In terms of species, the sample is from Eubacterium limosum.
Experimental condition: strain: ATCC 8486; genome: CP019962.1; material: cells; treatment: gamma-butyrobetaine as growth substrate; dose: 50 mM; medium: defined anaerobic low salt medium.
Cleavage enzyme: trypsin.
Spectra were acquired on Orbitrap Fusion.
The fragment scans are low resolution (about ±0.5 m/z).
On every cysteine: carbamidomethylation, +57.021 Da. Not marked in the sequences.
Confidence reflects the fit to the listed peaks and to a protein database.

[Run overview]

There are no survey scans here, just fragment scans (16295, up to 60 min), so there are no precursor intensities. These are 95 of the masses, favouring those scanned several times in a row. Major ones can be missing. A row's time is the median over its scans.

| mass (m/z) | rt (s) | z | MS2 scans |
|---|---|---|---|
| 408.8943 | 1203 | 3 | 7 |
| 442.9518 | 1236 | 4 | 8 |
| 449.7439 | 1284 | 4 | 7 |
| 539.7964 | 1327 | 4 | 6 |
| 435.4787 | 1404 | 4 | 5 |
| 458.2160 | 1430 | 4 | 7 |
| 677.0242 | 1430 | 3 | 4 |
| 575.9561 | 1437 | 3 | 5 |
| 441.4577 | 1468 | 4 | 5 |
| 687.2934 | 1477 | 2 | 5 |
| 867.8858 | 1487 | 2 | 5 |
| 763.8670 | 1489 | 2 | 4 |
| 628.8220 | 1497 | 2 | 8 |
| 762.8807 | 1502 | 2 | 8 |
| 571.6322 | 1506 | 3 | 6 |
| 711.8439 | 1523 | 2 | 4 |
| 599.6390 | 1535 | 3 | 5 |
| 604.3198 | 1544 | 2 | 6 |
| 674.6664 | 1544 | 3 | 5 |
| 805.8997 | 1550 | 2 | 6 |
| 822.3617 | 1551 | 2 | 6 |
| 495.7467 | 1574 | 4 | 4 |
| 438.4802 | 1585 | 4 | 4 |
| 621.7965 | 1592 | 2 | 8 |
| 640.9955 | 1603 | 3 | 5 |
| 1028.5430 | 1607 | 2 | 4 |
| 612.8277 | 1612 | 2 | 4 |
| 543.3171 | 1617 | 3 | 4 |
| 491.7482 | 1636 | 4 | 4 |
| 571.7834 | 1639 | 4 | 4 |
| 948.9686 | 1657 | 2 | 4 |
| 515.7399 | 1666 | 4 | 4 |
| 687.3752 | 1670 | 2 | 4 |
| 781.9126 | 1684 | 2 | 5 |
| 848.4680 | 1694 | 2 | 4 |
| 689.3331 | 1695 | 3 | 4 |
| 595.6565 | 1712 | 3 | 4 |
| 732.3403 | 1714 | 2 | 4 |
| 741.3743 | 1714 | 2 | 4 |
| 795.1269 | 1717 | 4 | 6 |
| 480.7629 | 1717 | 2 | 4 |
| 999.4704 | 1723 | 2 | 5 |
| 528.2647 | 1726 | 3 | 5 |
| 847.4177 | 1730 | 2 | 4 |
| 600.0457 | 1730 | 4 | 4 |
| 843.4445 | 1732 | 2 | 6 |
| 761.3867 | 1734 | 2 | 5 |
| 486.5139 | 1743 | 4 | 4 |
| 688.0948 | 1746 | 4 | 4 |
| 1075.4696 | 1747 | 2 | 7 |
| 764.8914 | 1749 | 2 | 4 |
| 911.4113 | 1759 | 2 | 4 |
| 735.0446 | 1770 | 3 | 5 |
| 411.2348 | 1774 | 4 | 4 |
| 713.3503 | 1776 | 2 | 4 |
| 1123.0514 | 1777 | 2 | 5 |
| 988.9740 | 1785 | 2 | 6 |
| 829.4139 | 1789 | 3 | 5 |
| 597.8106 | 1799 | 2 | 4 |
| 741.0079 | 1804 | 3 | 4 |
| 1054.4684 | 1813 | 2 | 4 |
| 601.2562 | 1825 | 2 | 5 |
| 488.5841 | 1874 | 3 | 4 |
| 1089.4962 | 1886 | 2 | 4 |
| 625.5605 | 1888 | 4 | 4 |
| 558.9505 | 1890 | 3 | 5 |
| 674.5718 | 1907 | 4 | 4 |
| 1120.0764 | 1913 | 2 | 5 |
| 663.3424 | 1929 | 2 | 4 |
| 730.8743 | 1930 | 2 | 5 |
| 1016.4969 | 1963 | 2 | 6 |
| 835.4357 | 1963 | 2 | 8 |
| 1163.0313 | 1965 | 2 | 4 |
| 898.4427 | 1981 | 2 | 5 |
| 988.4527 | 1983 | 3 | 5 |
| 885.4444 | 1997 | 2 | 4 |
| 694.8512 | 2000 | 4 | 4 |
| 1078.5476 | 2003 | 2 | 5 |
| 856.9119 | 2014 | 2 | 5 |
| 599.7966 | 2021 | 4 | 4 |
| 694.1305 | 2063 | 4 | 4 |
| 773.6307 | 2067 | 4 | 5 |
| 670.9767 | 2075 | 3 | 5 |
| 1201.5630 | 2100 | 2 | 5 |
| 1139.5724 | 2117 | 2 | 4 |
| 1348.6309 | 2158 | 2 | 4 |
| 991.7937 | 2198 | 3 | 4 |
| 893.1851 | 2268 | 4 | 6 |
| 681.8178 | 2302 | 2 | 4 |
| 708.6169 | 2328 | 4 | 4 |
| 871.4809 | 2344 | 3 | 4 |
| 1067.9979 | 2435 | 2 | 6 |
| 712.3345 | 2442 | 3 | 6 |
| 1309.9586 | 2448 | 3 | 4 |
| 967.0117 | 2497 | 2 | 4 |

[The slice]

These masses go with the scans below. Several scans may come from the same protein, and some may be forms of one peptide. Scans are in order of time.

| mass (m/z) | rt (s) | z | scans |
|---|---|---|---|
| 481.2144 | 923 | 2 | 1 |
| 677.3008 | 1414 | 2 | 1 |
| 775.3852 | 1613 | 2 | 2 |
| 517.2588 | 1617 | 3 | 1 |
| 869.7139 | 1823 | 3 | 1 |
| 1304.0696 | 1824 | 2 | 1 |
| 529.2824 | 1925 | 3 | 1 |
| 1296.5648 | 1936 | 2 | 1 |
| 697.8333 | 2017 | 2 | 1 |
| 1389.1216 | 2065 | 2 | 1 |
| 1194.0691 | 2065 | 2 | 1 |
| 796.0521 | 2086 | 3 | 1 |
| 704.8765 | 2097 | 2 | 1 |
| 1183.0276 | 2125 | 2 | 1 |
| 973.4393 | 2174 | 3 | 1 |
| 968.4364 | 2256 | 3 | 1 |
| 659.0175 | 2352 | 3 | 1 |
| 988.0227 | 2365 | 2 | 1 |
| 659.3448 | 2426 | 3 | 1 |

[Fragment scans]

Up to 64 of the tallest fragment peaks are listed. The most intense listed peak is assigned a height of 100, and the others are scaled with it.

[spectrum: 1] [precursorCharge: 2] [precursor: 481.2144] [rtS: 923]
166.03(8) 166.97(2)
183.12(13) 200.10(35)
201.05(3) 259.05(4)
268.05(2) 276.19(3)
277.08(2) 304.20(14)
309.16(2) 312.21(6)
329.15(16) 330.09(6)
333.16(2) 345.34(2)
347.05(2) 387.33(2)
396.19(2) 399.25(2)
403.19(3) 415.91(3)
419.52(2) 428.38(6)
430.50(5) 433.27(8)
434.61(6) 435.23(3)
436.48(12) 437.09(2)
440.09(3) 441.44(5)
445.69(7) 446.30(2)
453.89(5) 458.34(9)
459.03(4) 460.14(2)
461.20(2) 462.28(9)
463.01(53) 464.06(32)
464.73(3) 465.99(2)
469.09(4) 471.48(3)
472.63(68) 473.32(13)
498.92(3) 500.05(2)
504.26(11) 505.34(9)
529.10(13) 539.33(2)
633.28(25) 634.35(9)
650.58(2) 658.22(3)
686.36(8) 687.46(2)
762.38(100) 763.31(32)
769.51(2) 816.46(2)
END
What each peak is:
  183.12 b2-NH3
  200.10 b2
  304.20 y2
  312.21 b3-NH3
  329.15 b3
  433.27 y3
  445.69 y7++
  458.34 b4
  472.63 parent-H2O++
  504.26 y4
  529.10 b5
  633.28 y5
  634.35 y5 isotope
  658.22 b6
  762.38 y6
  763.31 y6 isotope
Peptide candidates:
1. AQEEAEER (99%)

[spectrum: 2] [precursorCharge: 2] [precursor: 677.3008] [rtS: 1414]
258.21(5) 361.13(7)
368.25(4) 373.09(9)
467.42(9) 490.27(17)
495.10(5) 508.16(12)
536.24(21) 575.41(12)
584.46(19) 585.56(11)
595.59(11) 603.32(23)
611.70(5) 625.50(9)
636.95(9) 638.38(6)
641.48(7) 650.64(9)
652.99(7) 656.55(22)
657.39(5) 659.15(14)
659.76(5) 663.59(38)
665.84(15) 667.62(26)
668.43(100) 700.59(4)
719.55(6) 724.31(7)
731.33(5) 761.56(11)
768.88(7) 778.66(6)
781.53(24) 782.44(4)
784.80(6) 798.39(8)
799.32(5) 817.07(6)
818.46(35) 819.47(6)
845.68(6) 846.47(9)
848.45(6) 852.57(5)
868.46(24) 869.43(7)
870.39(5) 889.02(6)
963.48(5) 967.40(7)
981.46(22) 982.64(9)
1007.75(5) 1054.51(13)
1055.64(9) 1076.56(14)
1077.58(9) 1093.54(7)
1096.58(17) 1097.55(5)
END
What each peak is:
  258.21 b3
  361.13 y3
  373.09 b4
  490.27 y4
  508.16 a5
  536.24 b5
  584.46 y11++
  603.32 y5
  668.43 parent-H2O++
  761.56 y7
  818.46 y8
  819.47 y8 isotope
  846.47 b9-H2O
  963.48 y9-H2O
  981.46 y9
  982.64 y9 isotope
  1096.58 y10
  1097.55 y10 isotope
Peptide candidates:
1. DAADYGGTIEEGR (99%)

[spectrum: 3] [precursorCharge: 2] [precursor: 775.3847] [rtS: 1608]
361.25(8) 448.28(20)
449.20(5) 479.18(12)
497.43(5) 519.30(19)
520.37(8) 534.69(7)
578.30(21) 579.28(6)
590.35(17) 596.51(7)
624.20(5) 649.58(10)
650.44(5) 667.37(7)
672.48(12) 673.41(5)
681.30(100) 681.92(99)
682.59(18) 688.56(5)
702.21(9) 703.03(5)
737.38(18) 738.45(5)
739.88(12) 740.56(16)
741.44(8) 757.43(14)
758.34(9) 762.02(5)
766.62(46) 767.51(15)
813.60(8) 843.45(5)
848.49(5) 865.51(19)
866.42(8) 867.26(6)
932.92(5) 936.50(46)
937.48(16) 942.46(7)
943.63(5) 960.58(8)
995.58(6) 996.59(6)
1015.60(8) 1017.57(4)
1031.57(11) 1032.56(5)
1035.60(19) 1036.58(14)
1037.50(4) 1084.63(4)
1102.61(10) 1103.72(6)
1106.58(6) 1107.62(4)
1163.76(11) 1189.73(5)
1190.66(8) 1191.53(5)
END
What each peak is:
  361.25 y3
  448.28 y4
  449.20 y4 isotope
  497.43 b6-H2O
  519.30 y5
  520.37 y5 isotope
  590.35 y6
  596.51 b7-H2O
  667.37 b8-H2O
  681.30 y14++
  737.38 y7
  738.45 y7 isotope
  766.62 parent-H2O++
  813.60 b9
  848.49 y8-NH3
  865.51 y8
  866.42 y8 isotope
  936.50 y9
  937.48 y9 isotope
  942.46 b10-H2O
  960.58 b10
  1017.57 y10-H2O
  1031.57 b11
  1032.56 b11 isotope
  1035.60 y10
  1036.58 y10 isotope
  1084.63 b12-H2O
  1102.61 b12
  1103.72 b12 isotope
  1106.58 y11
  1107.62 y11 isotope
  1163.76 y12
  1189.73 b13
Peptide candidates:
1. STPTGAVAQFAASGER (99%)

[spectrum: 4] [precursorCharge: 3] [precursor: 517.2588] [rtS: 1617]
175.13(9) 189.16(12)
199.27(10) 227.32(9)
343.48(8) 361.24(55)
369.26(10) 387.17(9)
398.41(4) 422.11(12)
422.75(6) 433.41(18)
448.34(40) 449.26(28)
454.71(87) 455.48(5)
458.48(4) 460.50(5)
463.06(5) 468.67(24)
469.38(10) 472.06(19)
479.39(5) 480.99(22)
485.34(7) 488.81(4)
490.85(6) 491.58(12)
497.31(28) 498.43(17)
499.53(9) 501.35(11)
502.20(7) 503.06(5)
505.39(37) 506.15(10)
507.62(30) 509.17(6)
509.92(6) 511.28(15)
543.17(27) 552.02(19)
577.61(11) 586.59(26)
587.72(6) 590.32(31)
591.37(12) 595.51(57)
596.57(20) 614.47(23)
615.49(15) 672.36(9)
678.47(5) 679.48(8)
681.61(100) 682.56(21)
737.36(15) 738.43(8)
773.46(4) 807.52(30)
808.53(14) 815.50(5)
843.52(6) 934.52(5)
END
The same neutral mass as scan 3, in a different charge state and at about the same time. Recurring here: scan 3's y3, y4, y6, y7 and y14++.
What each peak is:
  175.13 y1
  189.16 b2
  361.24 y3
  369.26 b4-H2O or y7++
  387.17 b4
  398.41 b9-H2O++
  433.41 y8++
  448.34 y4
  468.67 y9++
  480.99 b10++
  497.31 b6-H2O
  511.28 parent-H2O+++
  552.02 b12++
  590.32 y6
  591.37 y6 isotope
  595.51 b13++
  614.47 b7
  679.48 b15-H2O++
  681.61 y14++
  737.36 y7
  738.43 y7 isotope
Peptide candidates:
1. STPTGAVAQFAASGER (99%)

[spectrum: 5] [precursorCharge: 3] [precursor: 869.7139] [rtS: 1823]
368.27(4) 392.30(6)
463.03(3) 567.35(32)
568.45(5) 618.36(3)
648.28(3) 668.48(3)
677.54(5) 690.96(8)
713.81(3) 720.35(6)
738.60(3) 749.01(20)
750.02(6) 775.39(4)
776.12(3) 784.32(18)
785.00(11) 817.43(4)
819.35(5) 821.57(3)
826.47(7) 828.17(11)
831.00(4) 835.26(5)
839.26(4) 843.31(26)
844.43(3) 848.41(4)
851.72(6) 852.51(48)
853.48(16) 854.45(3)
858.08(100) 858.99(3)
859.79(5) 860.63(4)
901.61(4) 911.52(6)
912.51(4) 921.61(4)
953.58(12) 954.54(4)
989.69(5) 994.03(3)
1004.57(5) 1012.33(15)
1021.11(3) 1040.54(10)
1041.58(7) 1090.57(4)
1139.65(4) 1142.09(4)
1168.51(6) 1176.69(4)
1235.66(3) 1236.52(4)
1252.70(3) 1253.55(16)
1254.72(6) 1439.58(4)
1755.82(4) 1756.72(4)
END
What each peak is:
  392.30 b3
  567.35 y4
  568.45 y4 isotope
  618.36 b12-H2O++
  648.28 b6
  668.48 y5
  720.35 b13++
  749.01 b14++
  784.32 b15++
  821.57 y15++
  828.17 b16++
  852.51 y7
  853.48 y7 isotope
  901.61 y16++
  953.58 y8
  954.54 y8 isotope
  1012.33 b20-H2O++
  1021.11 b20++
  1040.54 y9
  1041.58 y9 isotope
  1142.09 b22-H2O++
  1168.51 y11
  1235.66 b12-H2O
  1253.55 b12
  1254.72 b12 isotope
  1439.58 b13
  1755.82 b17
  1756.72 b17 isotope
Peptide candidates:
1. M[Oxidation]MIANATGCSSIWGASTPSTPYCK (55%)
2. MM[Oxidation]IANATGCSSIWGASTPSTPYCK (45%)
Localization is not certain.

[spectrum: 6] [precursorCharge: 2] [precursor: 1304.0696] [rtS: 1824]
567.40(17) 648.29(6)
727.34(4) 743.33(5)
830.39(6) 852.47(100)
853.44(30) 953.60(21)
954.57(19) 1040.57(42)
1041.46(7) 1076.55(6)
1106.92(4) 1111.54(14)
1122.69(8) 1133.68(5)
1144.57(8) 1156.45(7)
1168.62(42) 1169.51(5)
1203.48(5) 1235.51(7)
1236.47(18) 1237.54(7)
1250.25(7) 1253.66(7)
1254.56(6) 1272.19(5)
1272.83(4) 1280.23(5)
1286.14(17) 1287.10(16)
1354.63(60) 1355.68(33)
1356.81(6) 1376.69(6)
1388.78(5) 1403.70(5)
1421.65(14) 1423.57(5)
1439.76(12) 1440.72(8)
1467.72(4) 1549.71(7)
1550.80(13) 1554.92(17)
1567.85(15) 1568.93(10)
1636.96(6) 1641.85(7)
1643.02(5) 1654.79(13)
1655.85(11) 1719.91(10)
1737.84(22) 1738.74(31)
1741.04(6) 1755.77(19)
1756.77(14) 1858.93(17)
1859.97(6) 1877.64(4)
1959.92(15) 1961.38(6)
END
What each peak is:
  567.40 y4
  648.29 b6
  852.47 y7
  853.44 y7 isotope
  953.60 y8
  1040.57 y9
  1041.46 y9 isotope
  1111.54 y10
  1122.69 b11-H2O
  1168.62 y11
  1169.51 y11 isotope
  1235.51 b12-H2O
  1236.47 b12-NH3
  1237.54 b12-NH3 isotope
  1253.66 b12
  1254.56 b12 isotope
  1354.63 y12
  1355.68 y12 isotope
  1421.65 b13-H2O
  1439.76 b13
  1440.72 b13 isotope
  1467.72 y13
  1549.71 b15-H2O
  1550.80 b15-NH3
  1554.92 y14
  1567.85 b15
  1568.93 b15 isotope
  1636.96 b16-H2O
  1641.85 y15
  1643.02 y15 isotope
  1654.79 b16
  1655.85 b16 isotope
  1737.84 b17-H2O
  1738.74 b17-NH3
  1755.77 b17
  1756.77 b17 isotope
  1858.93 y17
  1859.97 y17 isotope
  1959.92 y18
Peptide candidates:
1. MM[Oxidation]IANATGCSSIWGASTPSTPYCK (75%)
2. M[Oxidation]MIANATGCSSIWGASTPSTPYCK (25%)
Localization is not certain.

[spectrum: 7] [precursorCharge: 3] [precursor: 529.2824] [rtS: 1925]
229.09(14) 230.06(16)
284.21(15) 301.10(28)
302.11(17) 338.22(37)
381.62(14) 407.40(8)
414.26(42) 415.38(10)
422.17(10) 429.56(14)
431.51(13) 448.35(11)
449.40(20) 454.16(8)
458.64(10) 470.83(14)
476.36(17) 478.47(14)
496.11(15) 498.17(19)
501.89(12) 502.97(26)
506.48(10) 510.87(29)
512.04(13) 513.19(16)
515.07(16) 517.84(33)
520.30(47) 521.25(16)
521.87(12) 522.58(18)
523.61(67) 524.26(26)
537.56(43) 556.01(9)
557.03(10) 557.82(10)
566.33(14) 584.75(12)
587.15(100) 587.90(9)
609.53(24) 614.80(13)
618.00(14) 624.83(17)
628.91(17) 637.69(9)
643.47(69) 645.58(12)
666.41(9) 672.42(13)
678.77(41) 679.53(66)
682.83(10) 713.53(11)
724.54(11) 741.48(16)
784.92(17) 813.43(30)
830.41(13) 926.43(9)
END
What each peak is:
  230.06 b2
  301.10 b3
  338.22 y2
  414.26 b4
  415.38 b4 isotope
  510.87 b10++
  513.19 b5
  523.61 parent-H2O+++
  537.56 y9++
  566.33 y4
  587.15 y10++
  624.83 b12++
  643.47 y11++
  678.77 y12++
  724.54 y6
Peptide candidates:
1. NDALVVLHSALDYR (99%)

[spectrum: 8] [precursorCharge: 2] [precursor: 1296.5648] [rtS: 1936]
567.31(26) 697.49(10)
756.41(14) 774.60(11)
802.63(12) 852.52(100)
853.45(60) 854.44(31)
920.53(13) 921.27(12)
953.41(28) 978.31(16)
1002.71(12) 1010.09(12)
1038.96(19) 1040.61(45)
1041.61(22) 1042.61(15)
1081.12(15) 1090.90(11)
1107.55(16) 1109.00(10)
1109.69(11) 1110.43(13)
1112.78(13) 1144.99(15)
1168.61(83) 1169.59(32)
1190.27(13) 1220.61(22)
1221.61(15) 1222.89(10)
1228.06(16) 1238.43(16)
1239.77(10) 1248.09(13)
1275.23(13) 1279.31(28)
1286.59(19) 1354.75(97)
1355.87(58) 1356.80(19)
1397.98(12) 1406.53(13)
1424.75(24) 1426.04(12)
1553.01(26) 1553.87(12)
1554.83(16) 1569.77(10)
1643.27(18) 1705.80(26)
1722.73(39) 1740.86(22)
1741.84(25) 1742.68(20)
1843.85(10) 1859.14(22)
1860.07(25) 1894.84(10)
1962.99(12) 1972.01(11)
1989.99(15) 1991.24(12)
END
What each peak is:
  567.31 y4
  852.52 y7
  853.45 y7 isotope
  953.41 y8
  1040.61 y9
  1041.61 y9 isotope
  1107.55 b11-H2O
  1168.61 y11
  1169.59 y11 isotope
  1220.61 b12-H2O
  1354.75 y12
  1355.87 y12 isotope
  1424.75 b13
  1554.83 y14
  1740.86 b17
  1741.84 b17 isotope
Peptide candidates:
1. MMIAN[Deamidated]ATGCSSIWGASTPSTPYCK (85%)

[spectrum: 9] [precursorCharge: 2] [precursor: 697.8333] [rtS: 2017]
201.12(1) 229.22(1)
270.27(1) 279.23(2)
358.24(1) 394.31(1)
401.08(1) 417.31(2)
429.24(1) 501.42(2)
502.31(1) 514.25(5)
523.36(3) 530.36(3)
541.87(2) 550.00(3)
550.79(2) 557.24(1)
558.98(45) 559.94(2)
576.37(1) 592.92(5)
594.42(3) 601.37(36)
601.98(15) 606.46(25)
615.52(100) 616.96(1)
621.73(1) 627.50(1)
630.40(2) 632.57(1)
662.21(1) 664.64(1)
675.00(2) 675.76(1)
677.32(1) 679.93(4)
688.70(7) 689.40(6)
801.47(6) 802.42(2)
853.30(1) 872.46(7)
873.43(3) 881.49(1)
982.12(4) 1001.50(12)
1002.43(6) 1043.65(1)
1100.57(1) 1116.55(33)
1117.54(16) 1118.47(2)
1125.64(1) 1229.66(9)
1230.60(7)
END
What each peak is:
  279.23 y2
  501.42 b8++
  514.25 b4
  523.36 y4
  558.98 b9++
  594.42 y5
  606.46 b10-H2O++
  615.52 b10++
  801.47 b6
  802.42 b6 isotope
  872.46 b7
  873.43 b7 isotope
  1001.50 b8
  1002.43 b8 isotope
  1116.55 b9
  1117.54 b9 isotope
  1229.66 b10
  1230.60 b10 isotope
Peptide candidates:
1. IREDWTAEDIF (99%)

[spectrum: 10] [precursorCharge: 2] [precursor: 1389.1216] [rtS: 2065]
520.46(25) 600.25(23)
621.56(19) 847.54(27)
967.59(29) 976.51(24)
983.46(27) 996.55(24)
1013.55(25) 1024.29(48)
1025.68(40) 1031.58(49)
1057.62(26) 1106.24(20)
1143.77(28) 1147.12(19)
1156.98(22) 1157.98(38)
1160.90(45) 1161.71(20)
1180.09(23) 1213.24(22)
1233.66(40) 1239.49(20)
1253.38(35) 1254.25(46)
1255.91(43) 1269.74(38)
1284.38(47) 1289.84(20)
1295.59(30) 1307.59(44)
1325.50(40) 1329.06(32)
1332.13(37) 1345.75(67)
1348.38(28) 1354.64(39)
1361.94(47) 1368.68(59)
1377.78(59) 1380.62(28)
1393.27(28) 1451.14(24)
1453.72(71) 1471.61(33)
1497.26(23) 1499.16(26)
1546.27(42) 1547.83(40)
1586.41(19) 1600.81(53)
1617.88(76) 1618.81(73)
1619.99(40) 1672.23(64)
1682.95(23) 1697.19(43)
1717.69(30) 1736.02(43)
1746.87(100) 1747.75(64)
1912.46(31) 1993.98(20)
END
What each peak is:
  520.46 y4
  621.56 y5
  967.59 y8
  1013.55 b9-H2O
  1031.58 b9
  1143.77 b10-NH3
  1160.90 b10
  1161.71 b10 isotope
  1253.38 y22++
  1289.84 b11-H2O
  1307.59 b11
  1617.88 y15
  1618.81 y15 isotope
  1682.95 b15
  1746.87 y16
  1747.75 y16 isotope
Peptide candidates:
1. GSQFCQPLLEFSGACAGCGETPYIK (90%)

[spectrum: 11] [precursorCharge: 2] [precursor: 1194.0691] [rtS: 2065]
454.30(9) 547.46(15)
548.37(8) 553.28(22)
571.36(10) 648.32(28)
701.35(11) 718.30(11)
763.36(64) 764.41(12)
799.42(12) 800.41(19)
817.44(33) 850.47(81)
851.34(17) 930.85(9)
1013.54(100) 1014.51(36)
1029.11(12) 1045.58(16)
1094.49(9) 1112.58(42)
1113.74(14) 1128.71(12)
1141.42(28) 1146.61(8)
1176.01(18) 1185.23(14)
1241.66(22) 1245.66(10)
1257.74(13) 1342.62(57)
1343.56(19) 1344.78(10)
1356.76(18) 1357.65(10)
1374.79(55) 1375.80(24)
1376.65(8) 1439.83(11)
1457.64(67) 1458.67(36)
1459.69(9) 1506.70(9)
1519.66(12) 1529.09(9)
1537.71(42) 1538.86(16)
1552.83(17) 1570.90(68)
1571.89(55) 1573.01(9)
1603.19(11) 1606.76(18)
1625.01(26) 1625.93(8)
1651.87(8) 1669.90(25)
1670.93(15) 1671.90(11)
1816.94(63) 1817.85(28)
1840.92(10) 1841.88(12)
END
What each peak is:
  454.30 b4-H2O
  547.46 y6
  553.28 b5-H2O
  571.36 b5
  648.32 y7
  701.35 b6-NH3
  718.30 b6
  763.36 y8
  764.41 y8 isotope
  799.42 b7-H2O
  800.41 b7-NH3
  817.44 b7
  850.47 y9
  851.34 y9 isotope
  1013.54 y10
  1014.51 y10 isotope
  1045.58 b9
  1112.58 y11
  1113.74 y11 isotope
  1128.71 b10-H2O
  1146.61 b10
  1185.23 parent-H2O++
  1241.66 y12
  1257.74 b11-H2O
  1342.62 y13
  1343.56 y13 isotope
  1356.76 b12-H2O
  1357.65 b12-H2O isotope
  1374.79 b12
  1375.80 b12 isotope
  1457.64 y14
  1458.67 y14 isotope
  1537.71 b13
  1538.86 b13 isotope
  1552.83 y15-H2O
  1570.90 y15
  1571.89 y15 isotope
  1606.76 b14-H2O
  1651.87 y16-H2O
  1669.90 y16
  1670.93 y16 isotope
  1816.94 y17
  1817.85 y17 isotope
  1840.92 b16
  1841.88 b16 isotope
Peptide candidates:
1. EDINVFVLDTEVYSN[Deamidated]TGGQASK (98%)

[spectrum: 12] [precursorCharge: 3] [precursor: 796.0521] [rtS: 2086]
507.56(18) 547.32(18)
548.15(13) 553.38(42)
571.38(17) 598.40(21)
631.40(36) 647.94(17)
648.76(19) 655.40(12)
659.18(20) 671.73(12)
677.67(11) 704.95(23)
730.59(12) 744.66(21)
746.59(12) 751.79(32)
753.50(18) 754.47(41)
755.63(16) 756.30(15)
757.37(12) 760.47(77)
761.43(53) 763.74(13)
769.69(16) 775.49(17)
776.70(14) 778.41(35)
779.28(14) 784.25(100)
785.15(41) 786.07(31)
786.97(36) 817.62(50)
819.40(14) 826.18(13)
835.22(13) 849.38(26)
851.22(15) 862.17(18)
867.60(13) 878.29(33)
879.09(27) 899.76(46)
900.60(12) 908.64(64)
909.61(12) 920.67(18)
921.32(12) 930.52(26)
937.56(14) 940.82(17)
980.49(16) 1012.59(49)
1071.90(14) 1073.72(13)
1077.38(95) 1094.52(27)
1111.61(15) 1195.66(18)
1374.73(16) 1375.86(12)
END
Against scan 11, the neutral mass is about 0.99 Da lighter. Shared peaks include that scan's b5, b7, b12 and y6.
What each peak is:
  547.32 y6
  553.38 b5-H2O
  571.38 b5
  671.73 y13++
  760.47 b13-H2O++
  769.69 b13++
  817.62 b7
  835.22 y16++
  849.38 y9
  908.64 y17++
  920.67 b16++
  930.52 b8
  1012.59 y10
  1071.90 y20++
  1077.38 b20++
  1111.61 y11
  1374.73 b12
  1375.86 b12 isotope
Peptide candidates:
1. EDINVFVLDTEVYSNTGGQASK (99%)

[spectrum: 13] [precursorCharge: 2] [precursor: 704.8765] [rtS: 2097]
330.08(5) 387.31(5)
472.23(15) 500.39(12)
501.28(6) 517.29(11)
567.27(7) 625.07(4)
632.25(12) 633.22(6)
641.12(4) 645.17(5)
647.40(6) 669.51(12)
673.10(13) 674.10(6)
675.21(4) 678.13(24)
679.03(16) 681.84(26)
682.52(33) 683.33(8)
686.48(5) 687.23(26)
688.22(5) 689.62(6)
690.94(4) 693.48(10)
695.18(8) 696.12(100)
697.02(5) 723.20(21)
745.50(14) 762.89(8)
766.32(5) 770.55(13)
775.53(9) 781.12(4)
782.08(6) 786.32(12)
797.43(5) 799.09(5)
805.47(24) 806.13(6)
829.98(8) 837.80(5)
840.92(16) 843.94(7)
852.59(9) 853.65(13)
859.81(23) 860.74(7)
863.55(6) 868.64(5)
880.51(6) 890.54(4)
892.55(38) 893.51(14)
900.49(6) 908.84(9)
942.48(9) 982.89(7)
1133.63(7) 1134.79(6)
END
What each peak is:
  330.08 b3-NH3
  500.39 y4-NH3 or b5-NH3
  517.29 y4 or b5
  632.25 y5
  633.22 y5 isotope
  647.40 b6-NH3
  696.12 parent-H2O++
  745.50 y6
  892.55 y7
  893.51 y7 isotope
Peptide candidates:
1. QFAGIFLDLQEK (99%)

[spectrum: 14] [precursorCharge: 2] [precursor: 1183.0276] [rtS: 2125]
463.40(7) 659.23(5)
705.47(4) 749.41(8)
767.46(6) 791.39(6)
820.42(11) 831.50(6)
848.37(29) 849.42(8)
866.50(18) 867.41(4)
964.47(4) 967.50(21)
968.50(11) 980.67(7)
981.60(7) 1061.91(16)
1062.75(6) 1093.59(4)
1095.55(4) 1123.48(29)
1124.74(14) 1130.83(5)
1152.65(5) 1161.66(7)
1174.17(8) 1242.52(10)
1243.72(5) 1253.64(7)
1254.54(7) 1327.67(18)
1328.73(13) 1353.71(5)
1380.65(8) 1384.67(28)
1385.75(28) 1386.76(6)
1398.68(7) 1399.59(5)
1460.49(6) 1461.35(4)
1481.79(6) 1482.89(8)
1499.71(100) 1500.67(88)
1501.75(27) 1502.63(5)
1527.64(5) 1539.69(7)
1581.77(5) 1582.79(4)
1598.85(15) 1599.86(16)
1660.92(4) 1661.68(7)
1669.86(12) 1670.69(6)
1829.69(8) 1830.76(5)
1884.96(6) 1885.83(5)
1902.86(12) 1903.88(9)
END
What each peak is:
  463.40 y4
  705.47 y6
  749.41 b7-H2O
  767.46 b7
  820.42 y7
  848.37 b8-H2O
  866.50 b8
  867.41 b8 isotope
  964.47 b9-NH3
  967.50 y8
  968.50 y8 isotope
  1061.91 y19++
  1095.55 b11
  1123.48 y10
  1174.17 parent-H2O++
  1242.52 b12
  1243.72 b12 isotope
  1253.64 y11-NH3
  1254.54 y11-NH3 isotope
  1327.67 y12
  1328.73 y12 isotope
  1380.65 b14-H2O
  1384.67 y13
  1385.75 y13 isotope
  1398.68 b14
  1399.59 b14 isotope
  1481.79 y14-H2O
  1499.71 y14
  1500.67 y14 isotope
  1527.64 b15-H2O
  1581.77 y15-NH3
  1582.79 y15-NH3 isotope
  1598.85 y15
  1599.86 y15 isotope
  1669.86 y16
  1670.69 y16 isotope
  1829.69 y17
  1830.76 y17 isotope
  1884.96 b18-H2O
  1902.86 b18
  1903.88 b18 isotope
Peptide candidates:
1. GSVYECAVN[Deamidated]GGFGVFDEINMAK (98%)

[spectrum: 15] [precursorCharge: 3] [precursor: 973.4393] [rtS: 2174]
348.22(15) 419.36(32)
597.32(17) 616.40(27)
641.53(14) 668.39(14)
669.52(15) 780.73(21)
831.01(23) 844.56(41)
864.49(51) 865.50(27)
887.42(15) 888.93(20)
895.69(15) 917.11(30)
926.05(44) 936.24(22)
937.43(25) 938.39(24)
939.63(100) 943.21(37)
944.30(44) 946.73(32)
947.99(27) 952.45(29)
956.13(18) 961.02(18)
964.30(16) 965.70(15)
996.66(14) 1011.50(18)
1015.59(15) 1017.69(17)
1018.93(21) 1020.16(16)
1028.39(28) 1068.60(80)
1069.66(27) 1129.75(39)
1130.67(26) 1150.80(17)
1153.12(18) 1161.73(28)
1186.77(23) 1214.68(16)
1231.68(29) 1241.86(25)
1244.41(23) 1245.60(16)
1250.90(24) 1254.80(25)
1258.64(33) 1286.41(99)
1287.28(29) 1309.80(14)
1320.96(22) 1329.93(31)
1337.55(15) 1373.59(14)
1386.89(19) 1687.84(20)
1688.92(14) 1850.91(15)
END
What each peak is:
  348.22 y3
  419.36 y4
  597.32 b6
  616.40 y11++
  668.39 b7
  831.01 y15++
  844.56 b16++
  864.49 y8
  865.50 y8 isotope
  895.69 y16++
  917.11 b17-H2O++
  926.05 b17++
  1011.50 y9
  1028.39 b19++
  1068.60 y10
  1069.66 y10 isotope
  1129.75 b11 or b21++
  1161.73 y21++
  1186.77 b22++
  1214.68 y11-NH3
  1231.68 y11
  1241.86 b23-H2O++
  1250.90 b23++
  1254.80 y22++
  1258.64 b12
  1286.41 b24++
  1329.93 b25++
  1373.59 b13
  1386.89 b26++
  1687.84 b16
  1688.92 b16 isotope
  1850.91 b17
Peptide candidates:
1. GQGPAWANSLFEDNAEYGFGM[Oxidation]LQASNK (90%)

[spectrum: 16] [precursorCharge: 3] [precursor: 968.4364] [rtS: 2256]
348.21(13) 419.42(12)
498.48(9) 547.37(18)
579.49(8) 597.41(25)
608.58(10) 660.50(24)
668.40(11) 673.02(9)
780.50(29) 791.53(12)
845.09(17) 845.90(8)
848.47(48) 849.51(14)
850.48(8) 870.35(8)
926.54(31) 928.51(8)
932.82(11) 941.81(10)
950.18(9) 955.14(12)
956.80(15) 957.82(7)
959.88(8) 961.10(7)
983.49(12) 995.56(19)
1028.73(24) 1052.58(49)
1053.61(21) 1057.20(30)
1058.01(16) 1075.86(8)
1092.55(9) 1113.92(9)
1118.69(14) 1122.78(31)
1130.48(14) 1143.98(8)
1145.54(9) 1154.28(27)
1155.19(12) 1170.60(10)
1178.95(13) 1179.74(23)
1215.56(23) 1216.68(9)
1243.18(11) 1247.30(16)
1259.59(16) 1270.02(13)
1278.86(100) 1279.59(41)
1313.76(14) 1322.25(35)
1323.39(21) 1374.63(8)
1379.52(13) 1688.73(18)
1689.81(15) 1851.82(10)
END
Compared with scan 15, this peptide measures about 15.01 Da lighter. The peaks in common include scan 15's b6, b7, b17++, b19++, y3 and y4. Shifted by that mass, divided by the ion's charge: scan 15's b22++ to 1178.95, b23++ to 1243.18, b24++ to 1278.86, b25++ to 1322.25, b26++ to 1379.52.
What each peak is:
  348.21 y3
  419.42 y4
  498.48 y9++
  547.37 y5
  597.41 b6
  608.58 y11++
  660.50 y6
  668.40 b7
  673.02 y12++
  780.50 b15++
  791.53 y7
  845.09 b16++
  848.47 y8
  849.51 y8 isotope
  870.35 b9
  926.54 b17++
  955.14 b18++
  983.49 b10
  995.56 y9
  1028.73 b19++
  1052.58 y10
  1053.61 y10 isotope
  1057.20 b20++
  1118.69 y20++
  1122.78 b21++
  1130.48 b11
  1154.28 y21++
  1178.95 b22++
  1215.56 y11
  1216.68 y11 isotope
  1243.18 b23++
  1247.30 y22++
  1259.59 b12
  1278.86 b24++
  1322.25 b25++
  1374.63 b13
  1379.52 b26++
  1688.73 b16
  1689.81 b16 isotope
  1851.82 b17
Peptide candidates:
1. GQGPAWAN[Deamidated]SLFEDNAEYGFGMLQASNK (95%)

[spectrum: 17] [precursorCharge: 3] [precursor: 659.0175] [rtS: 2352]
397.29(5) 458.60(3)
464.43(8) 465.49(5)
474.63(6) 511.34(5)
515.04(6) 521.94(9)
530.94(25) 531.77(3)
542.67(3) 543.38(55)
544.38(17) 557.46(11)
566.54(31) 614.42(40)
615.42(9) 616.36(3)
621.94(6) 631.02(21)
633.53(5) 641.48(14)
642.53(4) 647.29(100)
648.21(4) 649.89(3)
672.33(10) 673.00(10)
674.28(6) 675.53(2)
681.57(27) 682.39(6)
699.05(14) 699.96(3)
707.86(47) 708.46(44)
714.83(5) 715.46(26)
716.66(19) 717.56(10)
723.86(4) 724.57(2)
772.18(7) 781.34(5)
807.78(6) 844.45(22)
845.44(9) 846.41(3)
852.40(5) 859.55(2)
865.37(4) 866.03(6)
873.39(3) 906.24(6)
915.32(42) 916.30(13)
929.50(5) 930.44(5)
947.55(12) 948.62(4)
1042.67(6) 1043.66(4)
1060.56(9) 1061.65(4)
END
What each peak is:
  397.29 b4-H2O
  511.34 b5-H2O
  521.94 b10-H2O++
  530.94 b10++
  543.38 y5
  544.38 y5 isotope
  557.46 b11-H2O++
  566.54 b11++
  614.42 y6
  615.42 y6 isotope
  631.02 b12++
  672.33 b13-H2O++
  681.57 b13++
  707.86 b14-H2O++
  715.46 y7
  844.45 y8
  845.44 y8 isotope
  915.32 b18++
  929.50 b9-H2O
  947.55 b9
  948.62 b9 isotope
  1060.56 b10
  1061.65 b10 isotope
Peptide candidates:
1. ETLANYLAAIAETAPEAVK (99%)

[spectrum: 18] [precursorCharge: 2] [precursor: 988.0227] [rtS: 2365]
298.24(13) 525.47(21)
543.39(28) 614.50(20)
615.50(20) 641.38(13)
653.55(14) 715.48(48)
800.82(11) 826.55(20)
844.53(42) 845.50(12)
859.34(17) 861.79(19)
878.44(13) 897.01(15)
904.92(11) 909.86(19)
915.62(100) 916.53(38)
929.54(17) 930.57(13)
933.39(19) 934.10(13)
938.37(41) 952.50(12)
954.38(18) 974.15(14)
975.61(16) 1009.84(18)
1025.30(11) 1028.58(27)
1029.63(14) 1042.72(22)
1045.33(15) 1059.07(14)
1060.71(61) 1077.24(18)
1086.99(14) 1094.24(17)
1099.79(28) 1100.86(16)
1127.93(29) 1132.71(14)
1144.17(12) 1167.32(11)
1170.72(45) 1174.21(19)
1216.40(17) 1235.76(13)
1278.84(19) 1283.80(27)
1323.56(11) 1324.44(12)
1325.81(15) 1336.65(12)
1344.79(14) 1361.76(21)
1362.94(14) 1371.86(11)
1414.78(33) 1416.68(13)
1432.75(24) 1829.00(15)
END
Same neutral mass as scan 17, at another charge and at about the same time. The peaks in common include that scan's b10, y5, y6, y7 and y8.
What each peak is:
  525.47 y5-H2O
  543.39 y5
  614.50 y6
  715.48 y7
  826.55 y8-H2O
  844.53 y8
  845.50 y8 isotope
  915.62 y9
  916.53 y9 isotope
  929.54 b9-H2O
  1028.58 y10
  1029.63 y10 isotope
  1042.72 b10-H2O
  1060.71 b10
  1099.79 y11
  1100.86 y11 isotope
  1170.72 y12
  1283.80 y13
  1344.79 b13-NH3
  1361.76 b13
  1362.94 b13 isotope
  1414.78 b14-H2O
  1432.75 b14
  1829.00 b18
Peptide candidates:
1. ETLANYLAAIAETAPEAVK (99%)

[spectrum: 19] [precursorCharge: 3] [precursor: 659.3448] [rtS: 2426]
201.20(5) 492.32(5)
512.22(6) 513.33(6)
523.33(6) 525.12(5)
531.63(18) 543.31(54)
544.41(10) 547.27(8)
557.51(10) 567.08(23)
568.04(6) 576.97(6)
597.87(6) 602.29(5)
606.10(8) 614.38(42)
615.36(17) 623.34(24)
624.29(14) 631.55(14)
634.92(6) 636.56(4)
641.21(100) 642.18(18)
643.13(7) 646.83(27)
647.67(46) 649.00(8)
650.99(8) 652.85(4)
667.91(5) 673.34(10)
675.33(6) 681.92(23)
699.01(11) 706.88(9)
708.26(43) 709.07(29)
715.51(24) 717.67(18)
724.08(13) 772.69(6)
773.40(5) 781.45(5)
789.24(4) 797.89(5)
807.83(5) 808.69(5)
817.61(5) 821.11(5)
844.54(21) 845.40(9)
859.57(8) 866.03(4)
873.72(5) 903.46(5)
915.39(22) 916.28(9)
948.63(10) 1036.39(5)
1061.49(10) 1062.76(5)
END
Relative to scan 18, the neutral mass is about 0.98 Da heavier. The peaks in common include that scan's y5, y6, y7 and y8.
What each peak is:
  512.22 b5-H2O
  513.33 b5-NH3
  531.63 b10++
  543.31 y5
  544.41 y5 isotope
  567.08 b11++
  614.38 y6
  615.36 y6 isotope
  631.55 b12++
  675.33 b6-H2O
  681.92 b13++
  708.26 b14-H2O++
  715.51 y7
  717.67 b14++
  724.08 y14++
  781.45 y15++
  844.54 y8
  845.40 y8 isotope
  859.57 b8-H2O
  866.03 b17++
  873.72 y17++
  948.63 b9
  1061.49 b10
Peptide candidates:
1. ETLAN[Deamidated]YLAAIAETAPEAVK (95%)

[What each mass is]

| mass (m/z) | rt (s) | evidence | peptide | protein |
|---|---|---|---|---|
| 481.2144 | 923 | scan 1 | AQEEAEER | nifJ |
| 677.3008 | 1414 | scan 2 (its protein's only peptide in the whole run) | DAADYGGTIEEGR | serine-type D-Ala-D-Ala carboxypeptidase (A0ABT5UMZ6) (rests on one peptide) |
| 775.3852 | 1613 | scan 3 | STPTGAVAQFAASGER | nifJ |
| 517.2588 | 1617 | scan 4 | STPTGAVAQFAASGER | nifJ |
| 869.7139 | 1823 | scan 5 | M[Oxidation]MIANATGCSSIWGASTPSTPYCK (site uncertain) | nifJ |
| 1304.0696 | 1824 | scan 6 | MM[Oxidation]IANATGCSSIWGASTPSTPYCK (site uncertain) | nifJ |
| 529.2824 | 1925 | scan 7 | NDALVVLHSALDYR | ATPase (A0AAC9QT01) |
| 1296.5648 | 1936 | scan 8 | MMIAN[Deamidated]ATGCSSIWGASTPSTPYCK | nifJ |
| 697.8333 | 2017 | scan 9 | IREDWTAEDIF | ATPase (A0AAC9QT01) |
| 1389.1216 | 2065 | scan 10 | GSQFCQPLLEFSGACAGCGETPYIK | nifJ |
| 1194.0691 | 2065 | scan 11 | EDINVFVLDTEVYSN[Deamidated]TGGQASK | nifJ |
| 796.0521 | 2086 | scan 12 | EDINVFVLDTEVYSNTGGQASK | nifJ |
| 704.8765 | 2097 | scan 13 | QFAGIFLDLQEK | ATPase (A0AAC9QT01) |
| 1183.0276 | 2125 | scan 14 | GSVYECAVN[Deamidated]GGFGVFDEINMAK | ATPase (A0AAC9QT01) |
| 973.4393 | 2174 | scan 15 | GQGPAWANSLFEDNAEYGFGM[Oxidation]LQASNK | nifJ |
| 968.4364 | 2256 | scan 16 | GQGPAWAN[Deamidated]SLFEDNAEYGFGMLQASNK | nifJ |
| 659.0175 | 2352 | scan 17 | ETLANYLAAIAETAPEAVK | nifJ |
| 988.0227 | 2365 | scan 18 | ETLANYLAAIAETAPEAVK | nifJ |
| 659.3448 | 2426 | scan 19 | ETLAN[Deamidated]YLAAIAETAPEAVK | nifJ |

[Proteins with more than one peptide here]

- Scans 1, 3, 4, 5, 6, 8, 10, 11, 12, 15, 16, 17, 18 and 19: 7 peptides of Pyruvate:ferredoxin oxidoreductase (nifJ, A0AAC9W427). These scans cover residues 799-823, 833-856, 860-886, 889-907, 988-1025 and 1159-1166 of its 1178 residues.
- Scans 7, 9, 13 and 14: 4 peptides of ATPase (B2M23_06235, A0AAC9QT01). These scans cover residues 118-153, 225-236 and 294-304 of its 304 residues.